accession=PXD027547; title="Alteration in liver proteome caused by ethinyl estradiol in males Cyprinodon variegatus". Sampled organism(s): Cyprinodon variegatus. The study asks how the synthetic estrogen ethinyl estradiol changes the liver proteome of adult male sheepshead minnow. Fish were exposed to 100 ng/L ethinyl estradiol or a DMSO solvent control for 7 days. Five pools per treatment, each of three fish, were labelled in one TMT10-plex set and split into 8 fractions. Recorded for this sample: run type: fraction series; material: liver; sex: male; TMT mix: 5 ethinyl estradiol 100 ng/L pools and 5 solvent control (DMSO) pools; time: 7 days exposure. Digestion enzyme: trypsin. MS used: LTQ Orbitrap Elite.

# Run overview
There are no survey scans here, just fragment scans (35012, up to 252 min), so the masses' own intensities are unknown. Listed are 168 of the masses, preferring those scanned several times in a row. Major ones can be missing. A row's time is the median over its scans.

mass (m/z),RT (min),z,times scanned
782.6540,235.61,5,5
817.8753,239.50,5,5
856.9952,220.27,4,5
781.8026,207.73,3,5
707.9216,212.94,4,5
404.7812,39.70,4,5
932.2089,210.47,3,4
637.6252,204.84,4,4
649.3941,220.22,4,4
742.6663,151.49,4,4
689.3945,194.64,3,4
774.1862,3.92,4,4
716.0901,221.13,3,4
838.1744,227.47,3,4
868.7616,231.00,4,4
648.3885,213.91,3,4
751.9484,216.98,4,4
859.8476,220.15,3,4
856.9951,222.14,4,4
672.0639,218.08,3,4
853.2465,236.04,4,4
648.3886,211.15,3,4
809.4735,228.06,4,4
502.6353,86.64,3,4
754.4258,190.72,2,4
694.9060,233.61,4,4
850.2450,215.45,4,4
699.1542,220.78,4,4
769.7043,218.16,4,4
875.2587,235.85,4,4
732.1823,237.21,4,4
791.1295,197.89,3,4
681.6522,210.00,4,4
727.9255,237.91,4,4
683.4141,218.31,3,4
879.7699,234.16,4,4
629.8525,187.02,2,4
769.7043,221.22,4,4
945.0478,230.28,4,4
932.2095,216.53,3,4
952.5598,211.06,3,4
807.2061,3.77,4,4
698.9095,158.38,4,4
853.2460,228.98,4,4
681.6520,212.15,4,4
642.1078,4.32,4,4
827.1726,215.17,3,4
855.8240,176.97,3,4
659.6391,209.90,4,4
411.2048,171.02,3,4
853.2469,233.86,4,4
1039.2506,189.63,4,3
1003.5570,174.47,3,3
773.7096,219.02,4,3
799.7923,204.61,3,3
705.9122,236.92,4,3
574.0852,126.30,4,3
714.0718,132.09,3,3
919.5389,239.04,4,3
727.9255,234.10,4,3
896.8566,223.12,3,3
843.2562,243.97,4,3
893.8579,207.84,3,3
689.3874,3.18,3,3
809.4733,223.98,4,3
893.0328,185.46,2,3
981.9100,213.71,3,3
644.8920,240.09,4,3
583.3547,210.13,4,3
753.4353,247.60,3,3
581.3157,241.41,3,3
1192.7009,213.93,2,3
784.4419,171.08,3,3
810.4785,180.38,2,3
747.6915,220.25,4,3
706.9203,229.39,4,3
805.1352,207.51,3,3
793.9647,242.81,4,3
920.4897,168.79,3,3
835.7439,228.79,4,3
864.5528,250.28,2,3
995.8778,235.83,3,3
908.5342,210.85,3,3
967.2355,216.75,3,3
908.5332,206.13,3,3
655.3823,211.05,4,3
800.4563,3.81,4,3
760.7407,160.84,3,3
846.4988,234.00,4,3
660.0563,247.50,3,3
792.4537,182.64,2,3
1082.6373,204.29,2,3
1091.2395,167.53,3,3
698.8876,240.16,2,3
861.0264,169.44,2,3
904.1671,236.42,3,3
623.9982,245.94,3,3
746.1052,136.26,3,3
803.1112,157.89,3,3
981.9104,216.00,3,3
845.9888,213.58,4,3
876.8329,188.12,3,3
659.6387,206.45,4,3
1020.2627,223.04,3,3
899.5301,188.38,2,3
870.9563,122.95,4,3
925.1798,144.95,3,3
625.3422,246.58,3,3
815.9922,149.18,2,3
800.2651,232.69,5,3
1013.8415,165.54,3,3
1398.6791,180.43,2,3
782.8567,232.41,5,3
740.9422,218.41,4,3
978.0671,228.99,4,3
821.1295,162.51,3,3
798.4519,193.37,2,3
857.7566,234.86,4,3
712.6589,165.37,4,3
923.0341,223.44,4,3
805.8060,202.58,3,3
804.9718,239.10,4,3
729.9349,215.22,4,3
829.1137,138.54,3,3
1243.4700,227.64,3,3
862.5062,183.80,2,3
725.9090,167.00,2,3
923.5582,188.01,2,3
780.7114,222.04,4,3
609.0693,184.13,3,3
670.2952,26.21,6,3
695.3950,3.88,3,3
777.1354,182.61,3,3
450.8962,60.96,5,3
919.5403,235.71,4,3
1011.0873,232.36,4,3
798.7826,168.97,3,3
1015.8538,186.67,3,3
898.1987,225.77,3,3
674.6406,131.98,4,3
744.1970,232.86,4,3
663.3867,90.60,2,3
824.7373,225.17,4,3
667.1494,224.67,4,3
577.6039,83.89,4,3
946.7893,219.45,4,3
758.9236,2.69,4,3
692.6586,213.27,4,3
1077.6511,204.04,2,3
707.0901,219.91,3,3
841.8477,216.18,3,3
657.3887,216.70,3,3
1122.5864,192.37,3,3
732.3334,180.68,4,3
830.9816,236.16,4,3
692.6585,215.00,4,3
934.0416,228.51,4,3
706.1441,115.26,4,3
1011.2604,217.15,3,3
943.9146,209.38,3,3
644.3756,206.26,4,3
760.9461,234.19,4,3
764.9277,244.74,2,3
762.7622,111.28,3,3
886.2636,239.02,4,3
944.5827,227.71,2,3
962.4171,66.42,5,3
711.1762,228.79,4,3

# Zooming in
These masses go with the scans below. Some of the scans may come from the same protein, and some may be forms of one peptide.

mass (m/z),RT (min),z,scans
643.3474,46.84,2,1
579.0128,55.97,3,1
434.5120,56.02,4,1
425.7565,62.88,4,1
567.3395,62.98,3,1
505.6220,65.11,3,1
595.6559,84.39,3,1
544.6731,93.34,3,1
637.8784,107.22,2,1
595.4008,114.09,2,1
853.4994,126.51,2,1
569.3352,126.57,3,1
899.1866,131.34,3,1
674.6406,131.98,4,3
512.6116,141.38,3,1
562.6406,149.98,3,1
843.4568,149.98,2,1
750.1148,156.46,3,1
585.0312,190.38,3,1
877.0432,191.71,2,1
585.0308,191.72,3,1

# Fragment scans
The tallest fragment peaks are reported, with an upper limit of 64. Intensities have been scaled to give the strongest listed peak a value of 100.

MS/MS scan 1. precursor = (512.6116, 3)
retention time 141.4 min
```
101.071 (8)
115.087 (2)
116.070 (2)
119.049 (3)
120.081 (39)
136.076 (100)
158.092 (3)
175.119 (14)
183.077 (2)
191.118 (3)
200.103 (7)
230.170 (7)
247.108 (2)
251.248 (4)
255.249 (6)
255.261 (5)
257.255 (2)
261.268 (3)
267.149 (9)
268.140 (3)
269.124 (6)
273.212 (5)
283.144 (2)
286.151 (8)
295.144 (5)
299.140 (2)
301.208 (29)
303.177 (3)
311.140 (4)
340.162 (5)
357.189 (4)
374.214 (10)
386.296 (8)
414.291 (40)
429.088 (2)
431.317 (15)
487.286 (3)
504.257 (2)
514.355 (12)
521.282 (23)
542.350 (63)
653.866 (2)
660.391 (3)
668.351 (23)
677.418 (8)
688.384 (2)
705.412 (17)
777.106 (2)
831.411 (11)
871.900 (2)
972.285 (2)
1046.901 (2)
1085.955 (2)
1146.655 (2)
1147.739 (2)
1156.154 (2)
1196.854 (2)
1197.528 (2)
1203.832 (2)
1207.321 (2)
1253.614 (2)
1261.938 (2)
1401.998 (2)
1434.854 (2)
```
Fragment assignments:
175.119 y1 +R
303.177 y2 +Q
374.214 y3 +A
521.282 y4 +F
668.351 y5 +F
831.411 y6 +Y
301.208 b1 +(tmt)-A
414.291 b2 +L
542.350 b3 +Q
705.412 b4 +Y
158.092 y1-NH3
286.151 y2-NH3
357.189 y3-NH3
504.257 y4-NH3
688.384 b4-NH3
273.212 a1
386.296 a2
514.355 a3
677.418 a4
200.103 AQ internal
267.149 FF-CO internal
283.144 YF-CO internal
295.144 FF internal
311.140 YF internal
101.071 immonium Q
120.081 immonium F
136.076 immonium Y
230.170 intact tag
Top candidate: (tmt)-ALQYYFFAQR [almost certain]

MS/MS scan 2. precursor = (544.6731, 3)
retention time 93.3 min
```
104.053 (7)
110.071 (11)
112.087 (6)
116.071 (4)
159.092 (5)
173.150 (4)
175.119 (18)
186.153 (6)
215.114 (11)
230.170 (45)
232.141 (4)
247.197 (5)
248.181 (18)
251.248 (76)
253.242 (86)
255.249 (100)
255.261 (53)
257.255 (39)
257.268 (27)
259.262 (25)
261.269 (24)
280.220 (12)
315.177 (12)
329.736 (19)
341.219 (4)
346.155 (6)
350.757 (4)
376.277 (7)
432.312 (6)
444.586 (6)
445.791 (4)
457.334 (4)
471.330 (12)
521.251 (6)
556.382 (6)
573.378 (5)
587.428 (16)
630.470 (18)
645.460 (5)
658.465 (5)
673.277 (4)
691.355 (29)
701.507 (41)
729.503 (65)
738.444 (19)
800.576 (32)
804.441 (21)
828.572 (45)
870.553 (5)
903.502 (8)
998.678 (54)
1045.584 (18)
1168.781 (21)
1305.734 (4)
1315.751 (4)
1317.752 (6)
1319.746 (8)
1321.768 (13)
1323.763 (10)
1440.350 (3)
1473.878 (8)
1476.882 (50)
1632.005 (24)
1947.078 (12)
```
Fragment assignments:
175.119 y1 +R
232.141 y2 +G
521.251 y5 +GTM
691.355 y7 +GL
804.441 y8 +I
903.502 y9 +V
1045.584 y11 +AA
587.428 b1 +(tmt)-K(tmt)
658.465 b2 +A
329.736 b2++
729.503 b3 +A
828.572 b4 +V
471.330 b5++ +I
998.678 b6 +G
556.382 b7++ +L
1168.781 b8 +G
215.114 y2-NH3
346.155 y3-NH3
630.470 a2
701.507 a3
800.576 a4
1632.005 precursor
341.219 AVIG internal
104.053 immonium M
112.087 immonium R-NH3
230.170 intact tag
Top candidate: (tmt)-K(tmt)AAVIGLGTMGR [almost certain]

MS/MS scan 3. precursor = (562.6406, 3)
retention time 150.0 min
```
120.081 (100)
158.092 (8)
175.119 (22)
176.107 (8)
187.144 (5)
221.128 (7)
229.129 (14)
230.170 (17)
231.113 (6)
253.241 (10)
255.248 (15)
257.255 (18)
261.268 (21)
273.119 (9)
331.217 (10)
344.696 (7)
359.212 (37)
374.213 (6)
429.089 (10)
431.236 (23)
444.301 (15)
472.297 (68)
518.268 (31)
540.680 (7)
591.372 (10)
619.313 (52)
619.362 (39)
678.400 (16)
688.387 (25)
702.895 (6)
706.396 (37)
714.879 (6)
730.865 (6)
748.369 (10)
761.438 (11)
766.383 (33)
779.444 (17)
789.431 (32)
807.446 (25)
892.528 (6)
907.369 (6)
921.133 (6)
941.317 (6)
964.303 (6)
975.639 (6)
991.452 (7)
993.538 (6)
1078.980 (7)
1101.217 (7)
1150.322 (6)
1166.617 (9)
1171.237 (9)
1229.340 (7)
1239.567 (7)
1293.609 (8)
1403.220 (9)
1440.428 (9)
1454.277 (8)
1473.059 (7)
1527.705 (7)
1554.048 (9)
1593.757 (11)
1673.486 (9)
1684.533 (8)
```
Fragment assignments:
175.119 y1 +R
374.213 y3 +QA
431.236 y4 +G
518.268 y5 +S
619.313 y6 +T
766.383 y7 +F
359.212 b1 +(tmt)-E
472.297 b2 +L
619.362 b3 +F
706.396 b4 +S
807.446 b5 +T
158.092 y1-NH3
229.129 y2-NH3
748.369 y7-H2O
688.387 b4-H2O
789.431 b5-H2O
331.217 a1
444.301 a2
591.372 a3
678.400 a4
779.444 a5
273.119 SGQ internal
120.081 immonium F
230.170 intact tag
Top candidate: (tmt)-ELFSTLFTSGQAR [almost certain]

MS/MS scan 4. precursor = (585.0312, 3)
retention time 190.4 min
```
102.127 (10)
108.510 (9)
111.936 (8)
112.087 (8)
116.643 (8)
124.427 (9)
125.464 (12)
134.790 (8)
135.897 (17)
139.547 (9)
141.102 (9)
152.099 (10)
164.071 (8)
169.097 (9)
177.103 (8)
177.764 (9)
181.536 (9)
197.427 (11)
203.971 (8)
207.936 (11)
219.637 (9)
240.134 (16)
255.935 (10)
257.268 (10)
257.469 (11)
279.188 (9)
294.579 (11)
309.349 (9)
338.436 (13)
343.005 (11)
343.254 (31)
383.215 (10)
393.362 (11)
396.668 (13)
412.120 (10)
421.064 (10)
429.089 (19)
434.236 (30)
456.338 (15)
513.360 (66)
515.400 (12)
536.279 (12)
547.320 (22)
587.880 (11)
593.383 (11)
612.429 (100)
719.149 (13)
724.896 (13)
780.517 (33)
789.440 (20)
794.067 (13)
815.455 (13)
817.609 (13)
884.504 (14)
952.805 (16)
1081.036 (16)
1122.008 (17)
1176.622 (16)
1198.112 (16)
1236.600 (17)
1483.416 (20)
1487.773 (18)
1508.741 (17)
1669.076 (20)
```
Fragment assignments:
434.236 y4
547.320 y5 +I
789.440 y7 +EL
343.254 b1 +(tmt)-L
456.338 b2 +I
513.360 b3 +G
612.429 b4 +V
780.517 b6 +PA
240.134 PAA internal
112.087 immonium R-NH3
Top candidate: (tmt)-LIGVPAALELITTGR [almost certain]

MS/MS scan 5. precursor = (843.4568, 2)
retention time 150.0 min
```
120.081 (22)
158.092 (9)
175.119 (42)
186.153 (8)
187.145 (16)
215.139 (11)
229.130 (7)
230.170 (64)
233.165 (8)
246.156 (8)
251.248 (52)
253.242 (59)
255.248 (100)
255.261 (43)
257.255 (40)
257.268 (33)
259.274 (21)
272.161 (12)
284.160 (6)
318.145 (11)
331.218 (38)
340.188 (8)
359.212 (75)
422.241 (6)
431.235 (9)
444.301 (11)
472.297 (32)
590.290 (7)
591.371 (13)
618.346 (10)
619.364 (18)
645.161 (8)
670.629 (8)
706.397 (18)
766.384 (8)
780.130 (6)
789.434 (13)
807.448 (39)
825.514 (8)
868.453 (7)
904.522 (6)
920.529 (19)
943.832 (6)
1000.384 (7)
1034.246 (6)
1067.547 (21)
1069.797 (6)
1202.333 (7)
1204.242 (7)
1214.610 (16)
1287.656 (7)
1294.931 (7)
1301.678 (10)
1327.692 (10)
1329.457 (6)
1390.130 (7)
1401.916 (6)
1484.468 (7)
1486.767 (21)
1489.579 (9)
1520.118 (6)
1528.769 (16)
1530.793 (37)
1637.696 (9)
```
The same neutral mass as scan 3, at another charge and at about the same time. The peaks in common include that scan's b1, b2, b3, b4, b5, y1, y4 and y7.
Fragment assignments:
175.119 y1 +R
246.156 y2 +A
431.235 y4 +GQ
766.384 y7 +FTS
1067.547 y10 +STL
1214.610 y11 +F
1327.692 y12 +L
359.212 b1 +(tmt)-E
472.297 b2 +L
619.364 b3 +F
706.397 b4 +S
807.448 b5 +T
920.529 b6 +L
158.092 y1-NH3
229.130 y2-NH3
789.434 b5-H2O
331.218 a1
444.301 a2
591.371 a3
120.081 immonium F
230.170 intact tag
Top candidate: (tmt)-ELFSTLFTSGQAR [almost certain]

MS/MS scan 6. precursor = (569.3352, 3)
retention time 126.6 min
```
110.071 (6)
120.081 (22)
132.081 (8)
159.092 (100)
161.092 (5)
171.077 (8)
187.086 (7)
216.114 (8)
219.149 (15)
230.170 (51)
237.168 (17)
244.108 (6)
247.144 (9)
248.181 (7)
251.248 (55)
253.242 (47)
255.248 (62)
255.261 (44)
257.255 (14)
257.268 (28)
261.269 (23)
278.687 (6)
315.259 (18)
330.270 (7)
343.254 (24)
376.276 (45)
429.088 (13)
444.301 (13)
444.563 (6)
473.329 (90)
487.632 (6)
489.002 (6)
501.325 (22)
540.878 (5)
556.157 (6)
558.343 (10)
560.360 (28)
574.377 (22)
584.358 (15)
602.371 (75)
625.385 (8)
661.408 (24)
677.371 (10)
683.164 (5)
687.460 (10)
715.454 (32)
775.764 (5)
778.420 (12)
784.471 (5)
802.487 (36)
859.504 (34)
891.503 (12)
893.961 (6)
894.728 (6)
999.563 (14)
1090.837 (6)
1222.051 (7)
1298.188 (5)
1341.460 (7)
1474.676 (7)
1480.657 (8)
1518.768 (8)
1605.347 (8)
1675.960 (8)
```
Fragment assignments:
376.276 y1 +K(tmt)
473.329 y2 +P
237.168 y2++
560.360 y3 +S
661.408 y4 +T
343.254 b1 +(tmt)-L
444.301 b2 +T
501.325 b3 +G
602.371 b4 +T
715.454 b5 +L
802.487 b6 +S
859.504 b7 +G
584.358 b4-H2O
784.471 b6-H2O
315.259 a1
574.377 a4
687.460 a5
216.114 GW-CO internal
244.108 GW internal
159.092 immonium W
230.170 intact tag
Top candidate: (tmt)-LTGTLSGWTSPK(tmt) [almost certain]

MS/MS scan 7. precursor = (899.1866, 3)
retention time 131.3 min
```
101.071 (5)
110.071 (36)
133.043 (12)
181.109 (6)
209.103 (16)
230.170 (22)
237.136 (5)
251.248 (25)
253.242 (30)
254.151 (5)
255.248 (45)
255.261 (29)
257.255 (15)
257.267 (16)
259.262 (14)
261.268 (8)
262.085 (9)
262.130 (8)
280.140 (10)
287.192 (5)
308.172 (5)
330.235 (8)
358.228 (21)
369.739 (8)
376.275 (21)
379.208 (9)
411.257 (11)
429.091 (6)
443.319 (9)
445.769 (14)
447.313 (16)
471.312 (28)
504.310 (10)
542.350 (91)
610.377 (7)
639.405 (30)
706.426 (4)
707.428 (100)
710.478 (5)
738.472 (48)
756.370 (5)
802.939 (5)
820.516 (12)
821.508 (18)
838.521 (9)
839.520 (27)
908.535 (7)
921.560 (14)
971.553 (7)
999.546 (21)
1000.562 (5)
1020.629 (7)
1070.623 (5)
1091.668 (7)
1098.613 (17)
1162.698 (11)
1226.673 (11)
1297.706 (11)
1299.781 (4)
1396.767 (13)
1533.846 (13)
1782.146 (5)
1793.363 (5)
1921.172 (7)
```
Fragment assignments:
376.275 y1 +K(tmt)
447.313 y2 +A
610.377 y3 +Y
707.428 y4 +P
820.516 y5 +L
921.560 y6 +T
1020.629 y7 +V
1091.668 y8 +A
1162.698 y9 +A
287.192 b1 +(tmt)-G
358.228 b2 +A
471.312 b3 +I
542.350 b4 +A
639.405 b5 +P
738.472 b6 +V
839.520 b7 +T
999.546 b8 +C(cam)
1098.613 b9 +V
1226.673 b10 +Q
1297.706 b11 +A
1396.767 b12 +V
1533.846 b13 +H
802.939 b14++ +A
821.508 b7-H2O
330.235 a2
443.319 a3
710.478 a6
971.553 a8
1070.623 a9
181.109 HA-CO internal
209.103 HA internal
237.136 VH internal
262.085 TC(cam) internal
280.140 HAA internal
308.172 AVH internal
379.208 AVHA internal
411.257 VTLP internal
101.071 immonium Q
110.071 immonium H
133.043 immonium C(cam)
230.170 intact tag
Top candidate: (tmt)-GAIAPVTC(cam)VQAVHAAVTLPYAK(tmt) [almost certain]

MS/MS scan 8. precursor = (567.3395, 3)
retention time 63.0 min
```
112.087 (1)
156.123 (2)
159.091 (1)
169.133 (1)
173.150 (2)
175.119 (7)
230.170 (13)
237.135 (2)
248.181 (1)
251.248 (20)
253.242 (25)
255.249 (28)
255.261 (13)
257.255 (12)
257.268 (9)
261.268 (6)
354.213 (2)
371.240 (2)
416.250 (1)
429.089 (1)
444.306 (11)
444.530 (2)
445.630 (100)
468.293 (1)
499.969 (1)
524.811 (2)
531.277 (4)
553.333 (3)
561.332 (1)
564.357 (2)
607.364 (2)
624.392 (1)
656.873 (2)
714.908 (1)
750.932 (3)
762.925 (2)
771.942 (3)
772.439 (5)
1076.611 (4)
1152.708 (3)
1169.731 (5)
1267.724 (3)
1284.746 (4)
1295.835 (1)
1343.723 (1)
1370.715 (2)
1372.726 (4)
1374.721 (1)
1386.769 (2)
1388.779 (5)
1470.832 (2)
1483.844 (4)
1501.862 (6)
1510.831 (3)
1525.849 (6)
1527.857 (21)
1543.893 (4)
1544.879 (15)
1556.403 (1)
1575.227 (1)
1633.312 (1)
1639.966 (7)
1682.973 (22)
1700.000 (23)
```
Fragment assignments:
175.119 y1 +R
371.240 y3 +PV
624.392 y5 +PR
1169.731 y8 +TSK(tmt)
416.250 b1 +(tmt)-W
531.277 b2 +D
1076.611 b5 +TSK(tmt)
354.213 y3-NH3
607.364 y5-NH3
1152.708 y8-NH3
1267.724 y9-NH3
656.873 b7-NH3++
561.332 precursor-H2O+++
1700.000 precursor
112.087 immonium R-NH3
159.091 immonium W
230.170 intact tag
Top candidate: (tmt)-WDTSK(tmt)PRPVR [highly likely]

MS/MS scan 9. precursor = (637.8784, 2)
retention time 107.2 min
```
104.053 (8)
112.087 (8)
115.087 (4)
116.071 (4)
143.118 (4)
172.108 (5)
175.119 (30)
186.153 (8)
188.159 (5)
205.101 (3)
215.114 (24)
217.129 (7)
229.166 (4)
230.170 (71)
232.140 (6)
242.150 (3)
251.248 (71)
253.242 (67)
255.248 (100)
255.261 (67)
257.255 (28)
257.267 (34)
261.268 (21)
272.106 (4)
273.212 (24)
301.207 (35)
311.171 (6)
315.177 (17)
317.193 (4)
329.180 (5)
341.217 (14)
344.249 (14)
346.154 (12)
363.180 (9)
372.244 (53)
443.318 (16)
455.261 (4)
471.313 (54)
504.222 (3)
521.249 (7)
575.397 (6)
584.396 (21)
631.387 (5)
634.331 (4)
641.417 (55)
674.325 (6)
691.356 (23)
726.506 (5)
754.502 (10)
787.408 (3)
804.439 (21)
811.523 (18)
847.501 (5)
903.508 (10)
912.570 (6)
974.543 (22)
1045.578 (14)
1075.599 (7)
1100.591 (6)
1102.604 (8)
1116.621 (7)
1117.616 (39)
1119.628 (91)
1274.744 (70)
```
Relative to scan 2, this peptide measures about 357.26 Da lighter. Shared peaks include scan 2's y1, y2, y5, y7, y8 and y9. Shifted by that mass: that scan's b2 to 301.207 (b1 here), b3 to 372.244 (b2 here), b4 to 471.313 (b3 here), b6 to 641.417 (b5 here), b8 to 811.523 (b7 here).
Fragment assignments:
175.119 y1 +R
232.140 y2 +G
363.180 y3 +M
521.249 y5 +GT
634.331 y6 +L
691.356 y7 +G
804.439 y8 +I
903.508 y9 +V
974.543 y10 +A
301.207 b1 +(tmt)-A
372.244 b2 +A
471.313 b3 +V
584.396 b4 +I
641.417 b5 +G
754.502 b6 +L
811.523 b7 +G
912.570 b8 +T
215.114 y2-NH3
346.154 y3-NH3
504.222 y5-NH3
674.325 y7-NH3
787.408 y8-NH3
273.212 a1
344.249 a2
443.318 a3
726.506 a6
1274.744 precursor
329.180 GLGT internal
341.217 AVIG internal
104.053 immonium M
112.087 immonium R-NH3
230.170 intact tag
Top candidate: (tmt)-AAVIGLGTMGR [almost certain]

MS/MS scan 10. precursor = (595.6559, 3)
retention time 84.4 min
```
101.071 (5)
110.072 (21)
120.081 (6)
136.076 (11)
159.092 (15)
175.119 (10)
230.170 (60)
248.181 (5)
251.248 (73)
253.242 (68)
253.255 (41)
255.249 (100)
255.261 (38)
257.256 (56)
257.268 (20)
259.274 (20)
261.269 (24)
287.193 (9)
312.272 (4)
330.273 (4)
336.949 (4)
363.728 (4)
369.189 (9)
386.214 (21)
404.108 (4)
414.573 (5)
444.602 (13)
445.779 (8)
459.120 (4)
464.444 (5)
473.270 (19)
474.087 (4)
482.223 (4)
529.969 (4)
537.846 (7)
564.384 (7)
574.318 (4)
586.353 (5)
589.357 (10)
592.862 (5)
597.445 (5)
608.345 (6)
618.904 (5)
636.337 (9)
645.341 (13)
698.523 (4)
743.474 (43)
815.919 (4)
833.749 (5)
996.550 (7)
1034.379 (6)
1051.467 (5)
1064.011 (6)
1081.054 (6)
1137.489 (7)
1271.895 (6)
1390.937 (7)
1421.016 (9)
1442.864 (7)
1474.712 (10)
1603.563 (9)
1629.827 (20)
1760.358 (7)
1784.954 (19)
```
Fragment assignments:
175.119 y1 +R
386.214 y4 +PGG
743.474 y5 +K(tmt)
287.193 b1 +(tmt)-G
473.270 b2 +W
636.337 b3 +Y
369.189 y4-NH3
363.728 y5-NH3++
608.345 a3
1784.954 precursor
101.071 immonium Q
136.076 immonium Y
159.092 immonium W
230.170 intact tag
Top candidate: (tmt)-GWYQYDK(tmt)PGGR [almost certain]

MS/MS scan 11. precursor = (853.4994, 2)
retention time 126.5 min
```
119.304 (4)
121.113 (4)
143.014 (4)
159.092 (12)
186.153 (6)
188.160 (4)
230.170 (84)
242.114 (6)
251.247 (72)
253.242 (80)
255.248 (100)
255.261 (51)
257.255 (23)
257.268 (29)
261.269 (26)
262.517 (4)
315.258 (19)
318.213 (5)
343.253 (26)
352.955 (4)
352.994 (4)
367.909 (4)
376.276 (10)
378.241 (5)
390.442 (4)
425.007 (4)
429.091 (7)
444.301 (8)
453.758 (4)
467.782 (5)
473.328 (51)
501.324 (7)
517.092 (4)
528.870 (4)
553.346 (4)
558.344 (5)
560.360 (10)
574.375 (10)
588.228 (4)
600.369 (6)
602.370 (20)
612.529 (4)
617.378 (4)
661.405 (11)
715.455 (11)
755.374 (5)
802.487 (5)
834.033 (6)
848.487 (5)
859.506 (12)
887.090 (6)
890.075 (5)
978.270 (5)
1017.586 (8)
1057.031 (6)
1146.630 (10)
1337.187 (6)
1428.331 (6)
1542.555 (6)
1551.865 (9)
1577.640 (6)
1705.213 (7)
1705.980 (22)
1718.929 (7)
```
The same neutral mass as scan 6, at another charge and at about the same time. Recurring here: that scan's b4, b5, b6, b7, y1, y2, y3 and y4.
Fragment assignments:
376.276 y1 +K(tmt)
473.328 y2 +P
560.360 y3 +S
661.405 y4 +T
343.253 b1 +(tmt)-L
444.301 b2 +T
501.324 b3 +G
602.370 b4 +T
715.455 b5 +L
802.487 b6 +S
859.506 b7 +G
1146.630 b9 +WT
315.258 a1
574.375 a4
1705.980 precursor
159.092 immonium W
230.170 intact tag
Top candidate: (tmt)-LTGTLSGWTSPK(tmt) [almost certain]

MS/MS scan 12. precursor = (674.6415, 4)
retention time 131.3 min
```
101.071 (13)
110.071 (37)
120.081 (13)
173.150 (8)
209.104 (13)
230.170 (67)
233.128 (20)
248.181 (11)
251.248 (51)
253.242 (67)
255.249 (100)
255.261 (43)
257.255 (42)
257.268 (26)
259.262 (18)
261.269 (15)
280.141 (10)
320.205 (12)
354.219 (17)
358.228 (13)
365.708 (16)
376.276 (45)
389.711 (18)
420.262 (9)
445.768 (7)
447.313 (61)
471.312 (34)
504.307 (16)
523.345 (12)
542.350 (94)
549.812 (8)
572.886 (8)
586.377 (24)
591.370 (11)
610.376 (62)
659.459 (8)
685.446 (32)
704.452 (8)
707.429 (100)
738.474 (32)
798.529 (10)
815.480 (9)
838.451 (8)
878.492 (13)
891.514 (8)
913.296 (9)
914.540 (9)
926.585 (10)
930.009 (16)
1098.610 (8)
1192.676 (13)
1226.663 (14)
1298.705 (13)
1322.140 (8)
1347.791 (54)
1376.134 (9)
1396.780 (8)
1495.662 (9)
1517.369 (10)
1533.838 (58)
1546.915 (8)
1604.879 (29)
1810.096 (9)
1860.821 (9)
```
Same neutral mass as scan 7, at another charge and at about the same time. Shared peaks include that scan's b6, b9, b12, b13, y1, y2, y3 and y4.
Fragment assignments:
376.276 y1 +K(tmt)
447.313 y2 +A
610.376 y3 +Y
707.429 y4 +P
354.219 y4++
358.228 b2 +(tmt)-GA
471.312 b3 +I
542.350 b4 +A
738.474 b6 +PV
1098.610 b9 +TC(cam)V
1396.780 b12 +QAV
1533.838 b13 +H
1604.879 b14 +A
930.009 b17-NH3++
209.104 HA internal
280.141 HAA internal
101.071 immonium Q
110.071 immonium H
230.170 intact tag
Top candidate: (tmt)-GAIAPVTC(cam)VQAVHAAVTLPYAK(tmt) [almost certain]

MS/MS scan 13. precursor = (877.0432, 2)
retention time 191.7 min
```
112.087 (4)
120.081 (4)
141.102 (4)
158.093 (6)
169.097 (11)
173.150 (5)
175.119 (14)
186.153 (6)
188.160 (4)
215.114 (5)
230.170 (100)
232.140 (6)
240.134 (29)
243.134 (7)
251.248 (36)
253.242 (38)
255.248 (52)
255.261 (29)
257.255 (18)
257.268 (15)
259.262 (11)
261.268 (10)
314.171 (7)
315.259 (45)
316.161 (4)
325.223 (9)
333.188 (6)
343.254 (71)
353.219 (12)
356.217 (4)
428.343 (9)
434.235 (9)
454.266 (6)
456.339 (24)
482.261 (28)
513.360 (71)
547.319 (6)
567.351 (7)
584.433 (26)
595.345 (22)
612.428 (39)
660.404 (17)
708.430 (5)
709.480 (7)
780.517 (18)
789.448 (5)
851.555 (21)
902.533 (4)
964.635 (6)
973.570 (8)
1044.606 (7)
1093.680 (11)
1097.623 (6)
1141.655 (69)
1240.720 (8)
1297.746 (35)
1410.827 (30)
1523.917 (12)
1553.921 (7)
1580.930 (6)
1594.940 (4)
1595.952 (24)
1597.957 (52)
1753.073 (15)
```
Same neutral mass as scan 4, at another charge. Shared peaks include scan 4's b1, b2, b3, b4, b6, y4, y5 and y7.
Fragment assignments:
175.119 y1 +R
232.140 y2 +G
333.188 y3 +T
434.235 y4 +T
547.319 y5 +I
660.404 y6 +L
789.448 y7 +E
902.533 y8 +L
973.570 y9 +A
1044.606 y10 +A
1141.655 y11 +P
1240.720 y12 +V
1297.746 y13 +G
1410.827 y14 +I
343.254 b1 +(tmt)-L
456.339 b2 +I
513.360 b3 +G
612.428 b4 +V
709.480 b5 +P
780.517 b6 +A
851.555 b7 +A
964.635 b8 +L
1093.680 b9 +E
158.093 y1-NH3
215.114 y2-NH3
316.161 y3-NH3
315.259 a1
428.343 a2
584.433 a4
1753.073 precursor
141.102 PA-CO internal
169.097 PA internal
240.134 PAA internal
243.134 LE internal
314.171 ALE internal
353.219 PAAL internal
356.217 LEL internal
482.261 PAALE internal
595.345 PAALEL internal
112.087 immonium R-NH3
230.170 intact tag
Top candidate: (tmt)-LIGVPAALELITTGR [almost certain]

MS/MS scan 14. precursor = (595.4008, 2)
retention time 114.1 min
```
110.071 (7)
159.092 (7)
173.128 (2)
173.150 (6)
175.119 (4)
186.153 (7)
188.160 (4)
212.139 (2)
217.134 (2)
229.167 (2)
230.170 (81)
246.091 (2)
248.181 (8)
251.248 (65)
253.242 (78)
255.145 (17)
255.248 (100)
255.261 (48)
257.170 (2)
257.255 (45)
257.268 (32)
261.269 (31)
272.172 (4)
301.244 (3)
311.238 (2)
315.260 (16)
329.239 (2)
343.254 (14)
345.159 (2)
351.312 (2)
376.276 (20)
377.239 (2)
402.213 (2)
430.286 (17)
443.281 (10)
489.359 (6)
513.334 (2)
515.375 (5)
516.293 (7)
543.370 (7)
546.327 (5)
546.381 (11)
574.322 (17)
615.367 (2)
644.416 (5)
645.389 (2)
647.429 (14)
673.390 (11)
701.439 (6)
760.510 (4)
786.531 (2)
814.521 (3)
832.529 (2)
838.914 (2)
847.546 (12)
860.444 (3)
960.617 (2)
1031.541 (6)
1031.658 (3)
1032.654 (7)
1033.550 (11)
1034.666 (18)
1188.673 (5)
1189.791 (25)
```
Fragment assignments:
376.276 y1 +K(tmt)
489.359 y2 +L
546.381 y3 +G
647.429 y4 +T
760.510 y5 +I
847.546 y6 +S
343.254 b1 +(tmt)-I
430.286 b2 +S
543.370 b3 +I
644.416 b4 +T
701.439 b5 +G
814.521 b6 +L
315.260 a1
515.375 a3
786.531 a6
1189.791 precursor
230.170 intact tag
Top candidate: (tmt)-ISITGLK(tmt) [almost certain]

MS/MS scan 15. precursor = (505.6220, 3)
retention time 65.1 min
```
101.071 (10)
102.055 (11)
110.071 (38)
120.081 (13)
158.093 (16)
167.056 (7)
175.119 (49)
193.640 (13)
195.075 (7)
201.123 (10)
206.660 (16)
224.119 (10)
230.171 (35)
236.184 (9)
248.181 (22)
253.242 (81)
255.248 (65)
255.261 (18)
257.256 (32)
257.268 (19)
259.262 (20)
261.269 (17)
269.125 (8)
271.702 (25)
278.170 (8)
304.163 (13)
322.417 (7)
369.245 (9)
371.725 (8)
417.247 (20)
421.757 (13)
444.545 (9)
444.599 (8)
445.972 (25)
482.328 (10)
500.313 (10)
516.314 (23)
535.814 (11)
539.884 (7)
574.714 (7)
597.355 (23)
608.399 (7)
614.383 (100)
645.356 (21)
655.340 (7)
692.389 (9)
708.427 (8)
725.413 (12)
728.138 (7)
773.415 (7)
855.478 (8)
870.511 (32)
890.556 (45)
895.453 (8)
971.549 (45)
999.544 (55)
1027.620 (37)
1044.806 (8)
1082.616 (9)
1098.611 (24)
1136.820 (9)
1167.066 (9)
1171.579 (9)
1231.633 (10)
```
Fragment assignments:
175.119 y1 +R
304.163 y2 +E
417.247 y3 +L
516.314 y4 +V
645.356 y5 +E
773.415 y6 +Q
193.640 b1++ +(tmt)-R
614.383 b3 +ID
371.725 b4++ +Q
999.544 b6 +QE
1098.611 b7 +V
158.093 y1-NH3
482.328 b2-NH3
597.355 b3-NH3
725.413 b4-NH3
971.549 a6
101.071 immonium Q
102.055 immonium E
230.171 intact tag
Top candidate: (tmt)-RIDQQEVLER [almost certain]

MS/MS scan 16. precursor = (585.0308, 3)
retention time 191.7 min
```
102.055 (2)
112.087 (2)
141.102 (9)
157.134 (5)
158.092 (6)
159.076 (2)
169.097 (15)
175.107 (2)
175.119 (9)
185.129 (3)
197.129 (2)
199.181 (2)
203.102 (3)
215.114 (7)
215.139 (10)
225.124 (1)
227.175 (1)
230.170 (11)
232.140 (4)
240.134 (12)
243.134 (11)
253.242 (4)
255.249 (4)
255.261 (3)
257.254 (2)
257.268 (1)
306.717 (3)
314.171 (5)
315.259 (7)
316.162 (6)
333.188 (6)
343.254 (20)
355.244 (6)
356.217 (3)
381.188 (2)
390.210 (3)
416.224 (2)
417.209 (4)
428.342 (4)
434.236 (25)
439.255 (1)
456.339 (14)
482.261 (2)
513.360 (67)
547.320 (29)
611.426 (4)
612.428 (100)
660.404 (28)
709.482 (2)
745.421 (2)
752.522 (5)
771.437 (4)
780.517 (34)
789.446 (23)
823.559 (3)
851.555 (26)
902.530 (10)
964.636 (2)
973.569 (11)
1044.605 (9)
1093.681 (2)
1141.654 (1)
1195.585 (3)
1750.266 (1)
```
The same precursor as scan 4. The peaks in common include scan 4's b1, b2, b3, b4, b6, y4, y5 and y7.
Fragment assignments:
175.119 y1 +R
232.140 y2 +G
333.188 y3 +T
434.236 y4 +T
547.320 y5 +I
660.404 y6 +L
789.446 y7 +E
902.530 y8 +L
973.569 y9 +A
1044.605 y10 +A
1141.654 y11 +P
343.254 b1 +(tmt)-L
456.339 b2 +I
513.360 b3 +G
612.428 b4 +V
709.482 b5 +P
780.517 b6 +A
851.555 b7 +A
964.636 b8 +L
1093.681 b9 +E
158.092 y1-NH3
215.114 y2-NH3
316.162 y3-NH3
416.224 y4-H2O
417.209 y4-NH3
771.437 y7-H2O
315.259 a1
428.342 a2
752.522 a6
823.559 a7
141.102 PA-CO internal
157.134 AL-CO internal
159.076 TG internal
169.097 PA internal
175.107 TT-CO internal
185.129 AL internal
197.129 VP internal
199.181 LI-CO internal
203.102 TT internal
215.139 IT internal
225.124 LE-H2O internal
227.175 LI internal
240.134 PAA internal
243.134 LE internal
314.171 ALE internal
356.217 LEL internal
482.261 PAALE internal
102.055 immonium E
112.087 immonium R-NH3
230.170 intact tag
Top candidate: (tmt)-LIGVPAALELITTGR [almost certain]

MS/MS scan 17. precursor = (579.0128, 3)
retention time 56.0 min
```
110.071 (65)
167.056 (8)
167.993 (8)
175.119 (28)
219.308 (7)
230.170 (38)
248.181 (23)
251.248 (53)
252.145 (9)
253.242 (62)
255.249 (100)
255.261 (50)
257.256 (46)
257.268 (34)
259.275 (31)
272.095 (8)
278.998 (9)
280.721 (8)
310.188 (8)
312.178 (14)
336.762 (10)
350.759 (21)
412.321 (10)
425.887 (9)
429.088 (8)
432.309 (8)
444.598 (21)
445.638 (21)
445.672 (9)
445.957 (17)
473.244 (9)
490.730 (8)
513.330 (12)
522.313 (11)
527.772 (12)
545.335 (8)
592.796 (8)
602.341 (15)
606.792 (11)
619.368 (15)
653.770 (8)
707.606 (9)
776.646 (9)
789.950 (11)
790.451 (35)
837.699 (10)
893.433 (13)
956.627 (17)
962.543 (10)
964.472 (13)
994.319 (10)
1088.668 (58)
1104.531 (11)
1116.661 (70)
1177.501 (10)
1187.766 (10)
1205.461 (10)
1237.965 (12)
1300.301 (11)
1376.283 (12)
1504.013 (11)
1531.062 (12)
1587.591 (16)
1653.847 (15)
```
Fragment assignments:
175.119 y1 +R
312.178 y2 +H
522.313 y4 +PI
619.368 y5 +P
310.188 y5++
893.433 y8 +GGC(cam)
964.472 y9 +A
350.759 b2++ +(tmt)-K(tmt)L
956.627 b6
1116.661 b7 +C(cam)
602.341 y5-NH3
1088.668 a7
110.071 immonium H
230.170 intact tag
Top candidate: (tmt)-K(tmt)LAAGGC(cam)PPIHR [almost certain]

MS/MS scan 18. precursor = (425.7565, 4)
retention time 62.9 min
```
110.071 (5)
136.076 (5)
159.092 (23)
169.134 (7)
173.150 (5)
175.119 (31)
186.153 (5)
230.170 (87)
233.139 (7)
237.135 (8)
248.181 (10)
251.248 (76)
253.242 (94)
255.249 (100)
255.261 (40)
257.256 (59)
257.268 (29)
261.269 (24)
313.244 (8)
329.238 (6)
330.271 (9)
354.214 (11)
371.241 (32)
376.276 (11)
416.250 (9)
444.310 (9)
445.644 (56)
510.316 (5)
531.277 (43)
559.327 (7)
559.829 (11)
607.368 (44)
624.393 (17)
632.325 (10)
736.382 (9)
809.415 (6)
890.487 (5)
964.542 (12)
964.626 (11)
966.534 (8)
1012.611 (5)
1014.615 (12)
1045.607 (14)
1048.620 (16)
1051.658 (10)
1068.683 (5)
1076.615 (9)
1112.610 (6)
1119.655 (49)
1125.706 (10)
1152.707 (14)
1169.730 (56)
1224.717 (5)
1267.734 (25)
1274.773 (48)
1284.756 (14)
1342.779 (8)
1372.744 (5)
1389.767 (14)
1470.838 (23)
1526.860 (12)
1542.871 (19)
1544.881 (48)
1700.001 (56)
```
The same neutral mass as scan 8, at another charge and at about the same time. Shared peaks include that scan's b1, b2, b5, y1, y3, y5 and y8.
Fragment assignments:
175.119 y1 +R
371.241 y3 +PV
624.393 y5 +PR
1068.683 y7 +SK(tmt)
1169.730 y8 +T
1284.756 y9 +D
416.250 b1 +(tmt)-W
531.277 b2 +D
632.325 b3 +T
1076.615 b5 +SK(tmt)
354.214 y3-NH3
510.316 y4-NH3
607.368 y5-NH3
964.626 y6-NH3
1051.658 y7-NH3
1152.707 y8-NH3
1267.734 y9-NH3
1048.620 a5
1700.001 precursor
159.092 immonium W
230.170 intact tag
Top candidate: (tmt)-WDTSK(tmt)PRPVR [almost certain]

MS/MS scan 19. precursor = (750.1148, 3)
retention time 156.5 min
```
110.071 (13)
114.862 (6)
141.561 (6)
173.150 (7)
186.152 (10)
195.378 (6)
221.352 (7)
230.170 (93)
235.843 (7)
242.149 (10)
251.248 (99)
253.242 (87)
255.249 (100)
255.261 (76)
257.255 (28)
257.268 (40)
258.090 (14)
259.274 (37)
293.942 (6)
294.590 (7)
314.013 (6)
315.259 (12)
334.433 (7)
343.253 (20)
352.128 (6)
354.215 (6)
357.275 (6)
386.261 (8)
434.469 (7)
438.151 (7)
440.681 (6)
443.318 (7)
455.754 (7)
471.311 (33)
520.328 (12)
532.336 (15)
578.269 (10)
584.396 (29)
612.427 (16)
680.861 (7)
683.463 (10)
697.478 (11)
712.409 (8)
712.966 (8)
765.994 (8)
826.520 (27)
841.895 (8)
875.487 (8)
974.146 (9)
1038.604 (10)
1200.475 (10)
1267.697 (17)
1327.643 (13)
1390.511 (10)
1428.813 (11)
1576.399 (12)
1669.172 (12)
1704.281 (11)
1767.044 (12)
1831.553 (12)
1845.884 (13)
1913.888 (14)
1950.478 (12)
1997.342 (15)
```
Fragment assignments:
520.328 y3 +SGK(tmt)
532.336 y5++ +K(tmt)W
343.253 b1 +(tmt)-L
471.311 b2 +Q
584.396 b3 +L
697.478 b4 +L
826.520 b5 +E
315.259 a1
443.318 a2
230.170 intact tag
Top candidate: (tmt)-LQLLEPFDK(tmt)WSGK(tmt) [highly likely]

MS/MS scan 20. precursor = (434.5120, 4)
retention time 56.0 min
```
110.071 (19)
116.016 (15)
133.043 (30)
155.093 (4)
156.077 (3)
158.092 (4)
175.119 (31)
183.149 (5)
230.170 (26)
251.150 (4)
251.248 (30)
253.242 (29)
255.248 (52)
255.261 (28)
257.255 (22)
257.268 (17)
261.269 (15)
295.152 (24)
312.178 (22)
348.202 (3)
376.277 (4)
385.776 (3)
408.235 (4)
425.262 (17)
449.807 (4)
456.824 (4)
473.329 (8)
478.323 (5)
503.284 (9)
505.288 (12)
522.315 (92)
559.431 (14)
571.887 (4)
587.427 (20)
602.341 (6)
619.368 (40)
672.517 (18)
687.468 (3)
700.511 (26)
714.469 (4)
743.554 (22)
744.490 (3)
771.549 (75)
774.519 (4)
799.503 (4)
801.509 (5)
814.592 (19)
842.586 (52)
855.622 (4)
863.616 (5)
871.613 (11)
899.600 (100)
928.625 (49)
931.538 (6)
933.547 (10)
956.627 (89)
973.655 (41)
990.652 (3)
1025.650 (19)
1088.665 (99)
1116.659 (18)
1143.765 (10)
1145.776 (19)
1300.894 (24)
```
Same neutral mass as scan 17, at another charge and at about the same time. Shared peaks include that scan's b6, b7, y1, y2, y4 and y5.
Fragment assignments:
175.119 y1 +R
312.178 y2 +H
425.262 y3 +I
522.315 y4 +P
619.368 y5 +P
587.427 b1 +(tmt)-K(tmt)
700.511 b2 +L
771.549 b3 +A
842.586 b4 +A
899.600 b5 +G
956.627 b6 +G
1116.659 b7 +C(cam)
158.092 y1-NH3
295.152 y2-NH3
408.235 y3-NH3
505.288 y4-NH3
602.341 y5-NH3
559.431 a1
672.517 a2
743.554 a3
814.592 a4
871.613 a5
1088.665 a7
251.150 IH internal
348.202 PIH internal
110.071 immonium H
133.043 immonium C(cam)
230.170 intact tag
Top candidate: (tmt)-K(tmt)LAAGGC(cam)PPIHR [almost certain]

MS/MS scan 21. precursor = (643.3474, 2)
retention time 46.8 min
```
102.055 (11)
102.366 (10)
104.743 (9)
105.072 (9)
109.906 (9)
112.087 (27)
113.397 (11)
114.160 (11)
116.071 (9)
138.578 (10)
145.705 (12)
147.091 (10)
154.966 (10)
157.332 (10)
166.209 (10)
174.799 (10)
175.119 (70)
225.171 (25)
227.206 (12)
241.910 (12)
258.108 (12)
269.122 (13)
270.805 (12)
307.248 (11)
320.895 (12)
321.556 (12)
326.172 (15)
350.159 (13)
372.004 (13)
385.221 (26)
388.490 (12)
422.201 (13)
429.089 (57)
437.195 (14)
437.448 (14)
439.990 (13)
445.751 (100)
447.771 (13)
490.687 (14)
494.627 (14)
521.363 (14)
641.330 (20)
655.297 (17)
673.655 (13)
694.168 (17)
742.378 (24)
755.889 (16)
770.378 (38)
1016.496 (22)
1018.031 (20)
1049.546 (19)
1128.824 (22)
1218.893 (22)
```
Against scan 15, this peptide measures about 229.16 Da lighter. Recurring here: scan 15's y1. Shifted by that mass: that scan's b3 to 385.221, b6 to 770.378.
Fragment assignments:
175.119 y1 +R
1016.496 y8
385.221 b3 +RID
641.330 b5 +QQ
770.378 b6 +E
742.378 a6
102.055 immonium E
112.087 immonium R-NH3
Top candidate: RIDQQEVLER [almost certain]

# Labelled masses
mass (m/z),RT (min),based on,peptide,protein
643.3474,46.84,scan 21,RIDQQEVLER,Peroxisomal bifunctional enzyme (A0A3Q2CEX9)
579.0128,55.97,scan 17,(tmt)-K(tmt)LAAGGC(cam)PPIHR,Peroxisomal bifunctional enzyme (A0A3Q2CEX9)
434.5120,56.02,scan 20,(tmt)-K(tmt)LAAGGC(cam)PPIHR,Peroxisomal bifunctional enzyme (A0A3Q2CEX9)
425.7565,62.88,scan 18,(tmt)-WDTSK(tmt)PRPVR,Peroxisomal bifunctional enzyme (A0A3Q2CEX9)
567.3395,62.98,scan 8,(tmt)-WDTSK(tmt)PRPVR,Peroxisomal bifunctional enzyme (A0A3Q2CEX9)
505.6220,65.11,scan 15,(tmt)-RIDQQEVLER,Peroxisomal bifunctional enzyme (A0A3Q2CEX9)
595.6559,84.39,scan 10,(tmt)-GWYQYDK(tmt)PGGR,Peroxisomal bifunctional enzyme (A0A3Q2CEX9)
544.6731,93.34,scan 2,(tmt)-K(tmt)AAVIGLGTMGR,Peroxisomal bifunctional enzyme (A0A3Q2CEX9)
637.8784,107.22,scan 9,(tmt)-AAVIGLGTMGR,Peroxisomal bifunctional enzyme (A0A3Q2CEX9)
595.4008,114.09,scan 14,(tmt)-ISITGLK(tmt),"a variant or close relative of Aconitase 2, mitochondrial (A0A3Q2FJS2)"
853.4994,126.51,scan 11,(tmt)-LTGTLSGWTSPK(tmt),"Aconitase 2, mitochondrial (A0A3Q2FJS2)"
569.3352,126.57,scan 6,(tmt)-LTGTLSGWTSPK(tmt),"Aconitase 2, mitochondrial (A0A3Q2FJS2)"
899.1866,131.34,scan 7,(tmt)-GAIAPVTC(cam)VQAVHAAVTLPYAK(tmt),Peroxisomal bifunctional enzyme (A0A3Q2CEX9)
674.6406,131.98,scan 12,(tmt)-GAIAPVTC(cam)VQAVHAAVTLPYAK(tmt),Peroxisomal bifunctional enzyme (A0A3Q2CEX9)
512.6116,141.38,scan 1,(tmt)-ALQYYFFAQR,Peroxisomal bifunctional enzyme (A0A3Q2CEX9)
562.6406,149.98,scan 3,(tmt)-ELFSTLFTSGQAR,Peroxisomal bifunctional enzyme (A0A3Q2CEX9)
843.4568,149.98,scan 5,(tmt)-ELFSTLFTSGQAR,Peroxisomal bifunctional enzyme (A0A3Q2CEX9)
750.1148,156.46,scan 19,(tmt)-LQLLEPFDK(tmt)WSGK(tmt),"Aconitase 2, mitochondrial (A0A3Q2FJS2)"
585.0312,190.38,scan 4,(tmt)-LIGVPAALELITTGR,Peroxisomal bifunctional enzyme (A0A3Q2CEX9)
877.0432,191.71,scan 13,(tmt)-LIGVPAALELITTGR,Peroxisomal bifunctional enzyme (A0A3Q2CEX9)
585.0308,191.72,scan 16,(tmt)-LIGVPAALELITTGR,Peroxisomal bifunctional enzyme (A0A3Q2CEX9)

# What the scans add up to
- Scans 1, 2, 3, 4, 5, 7, 8, 9, 10, 12, 13, 15, 16, 17, 18, 20 and 21: 10 peptides of Peroxisomal bifunctional enzyme (A0A3Q2CEX9). These scans cover residues 156-170, 240-261, 268-290, 303-324, 588-598, 623-632 and 710-721 of its 733 residues.
- Scans 6, 11, 14 and 19: 3 peptides of Aconitase 2, mitochondrial (A0A3Q2FJS2) or of its close relatives.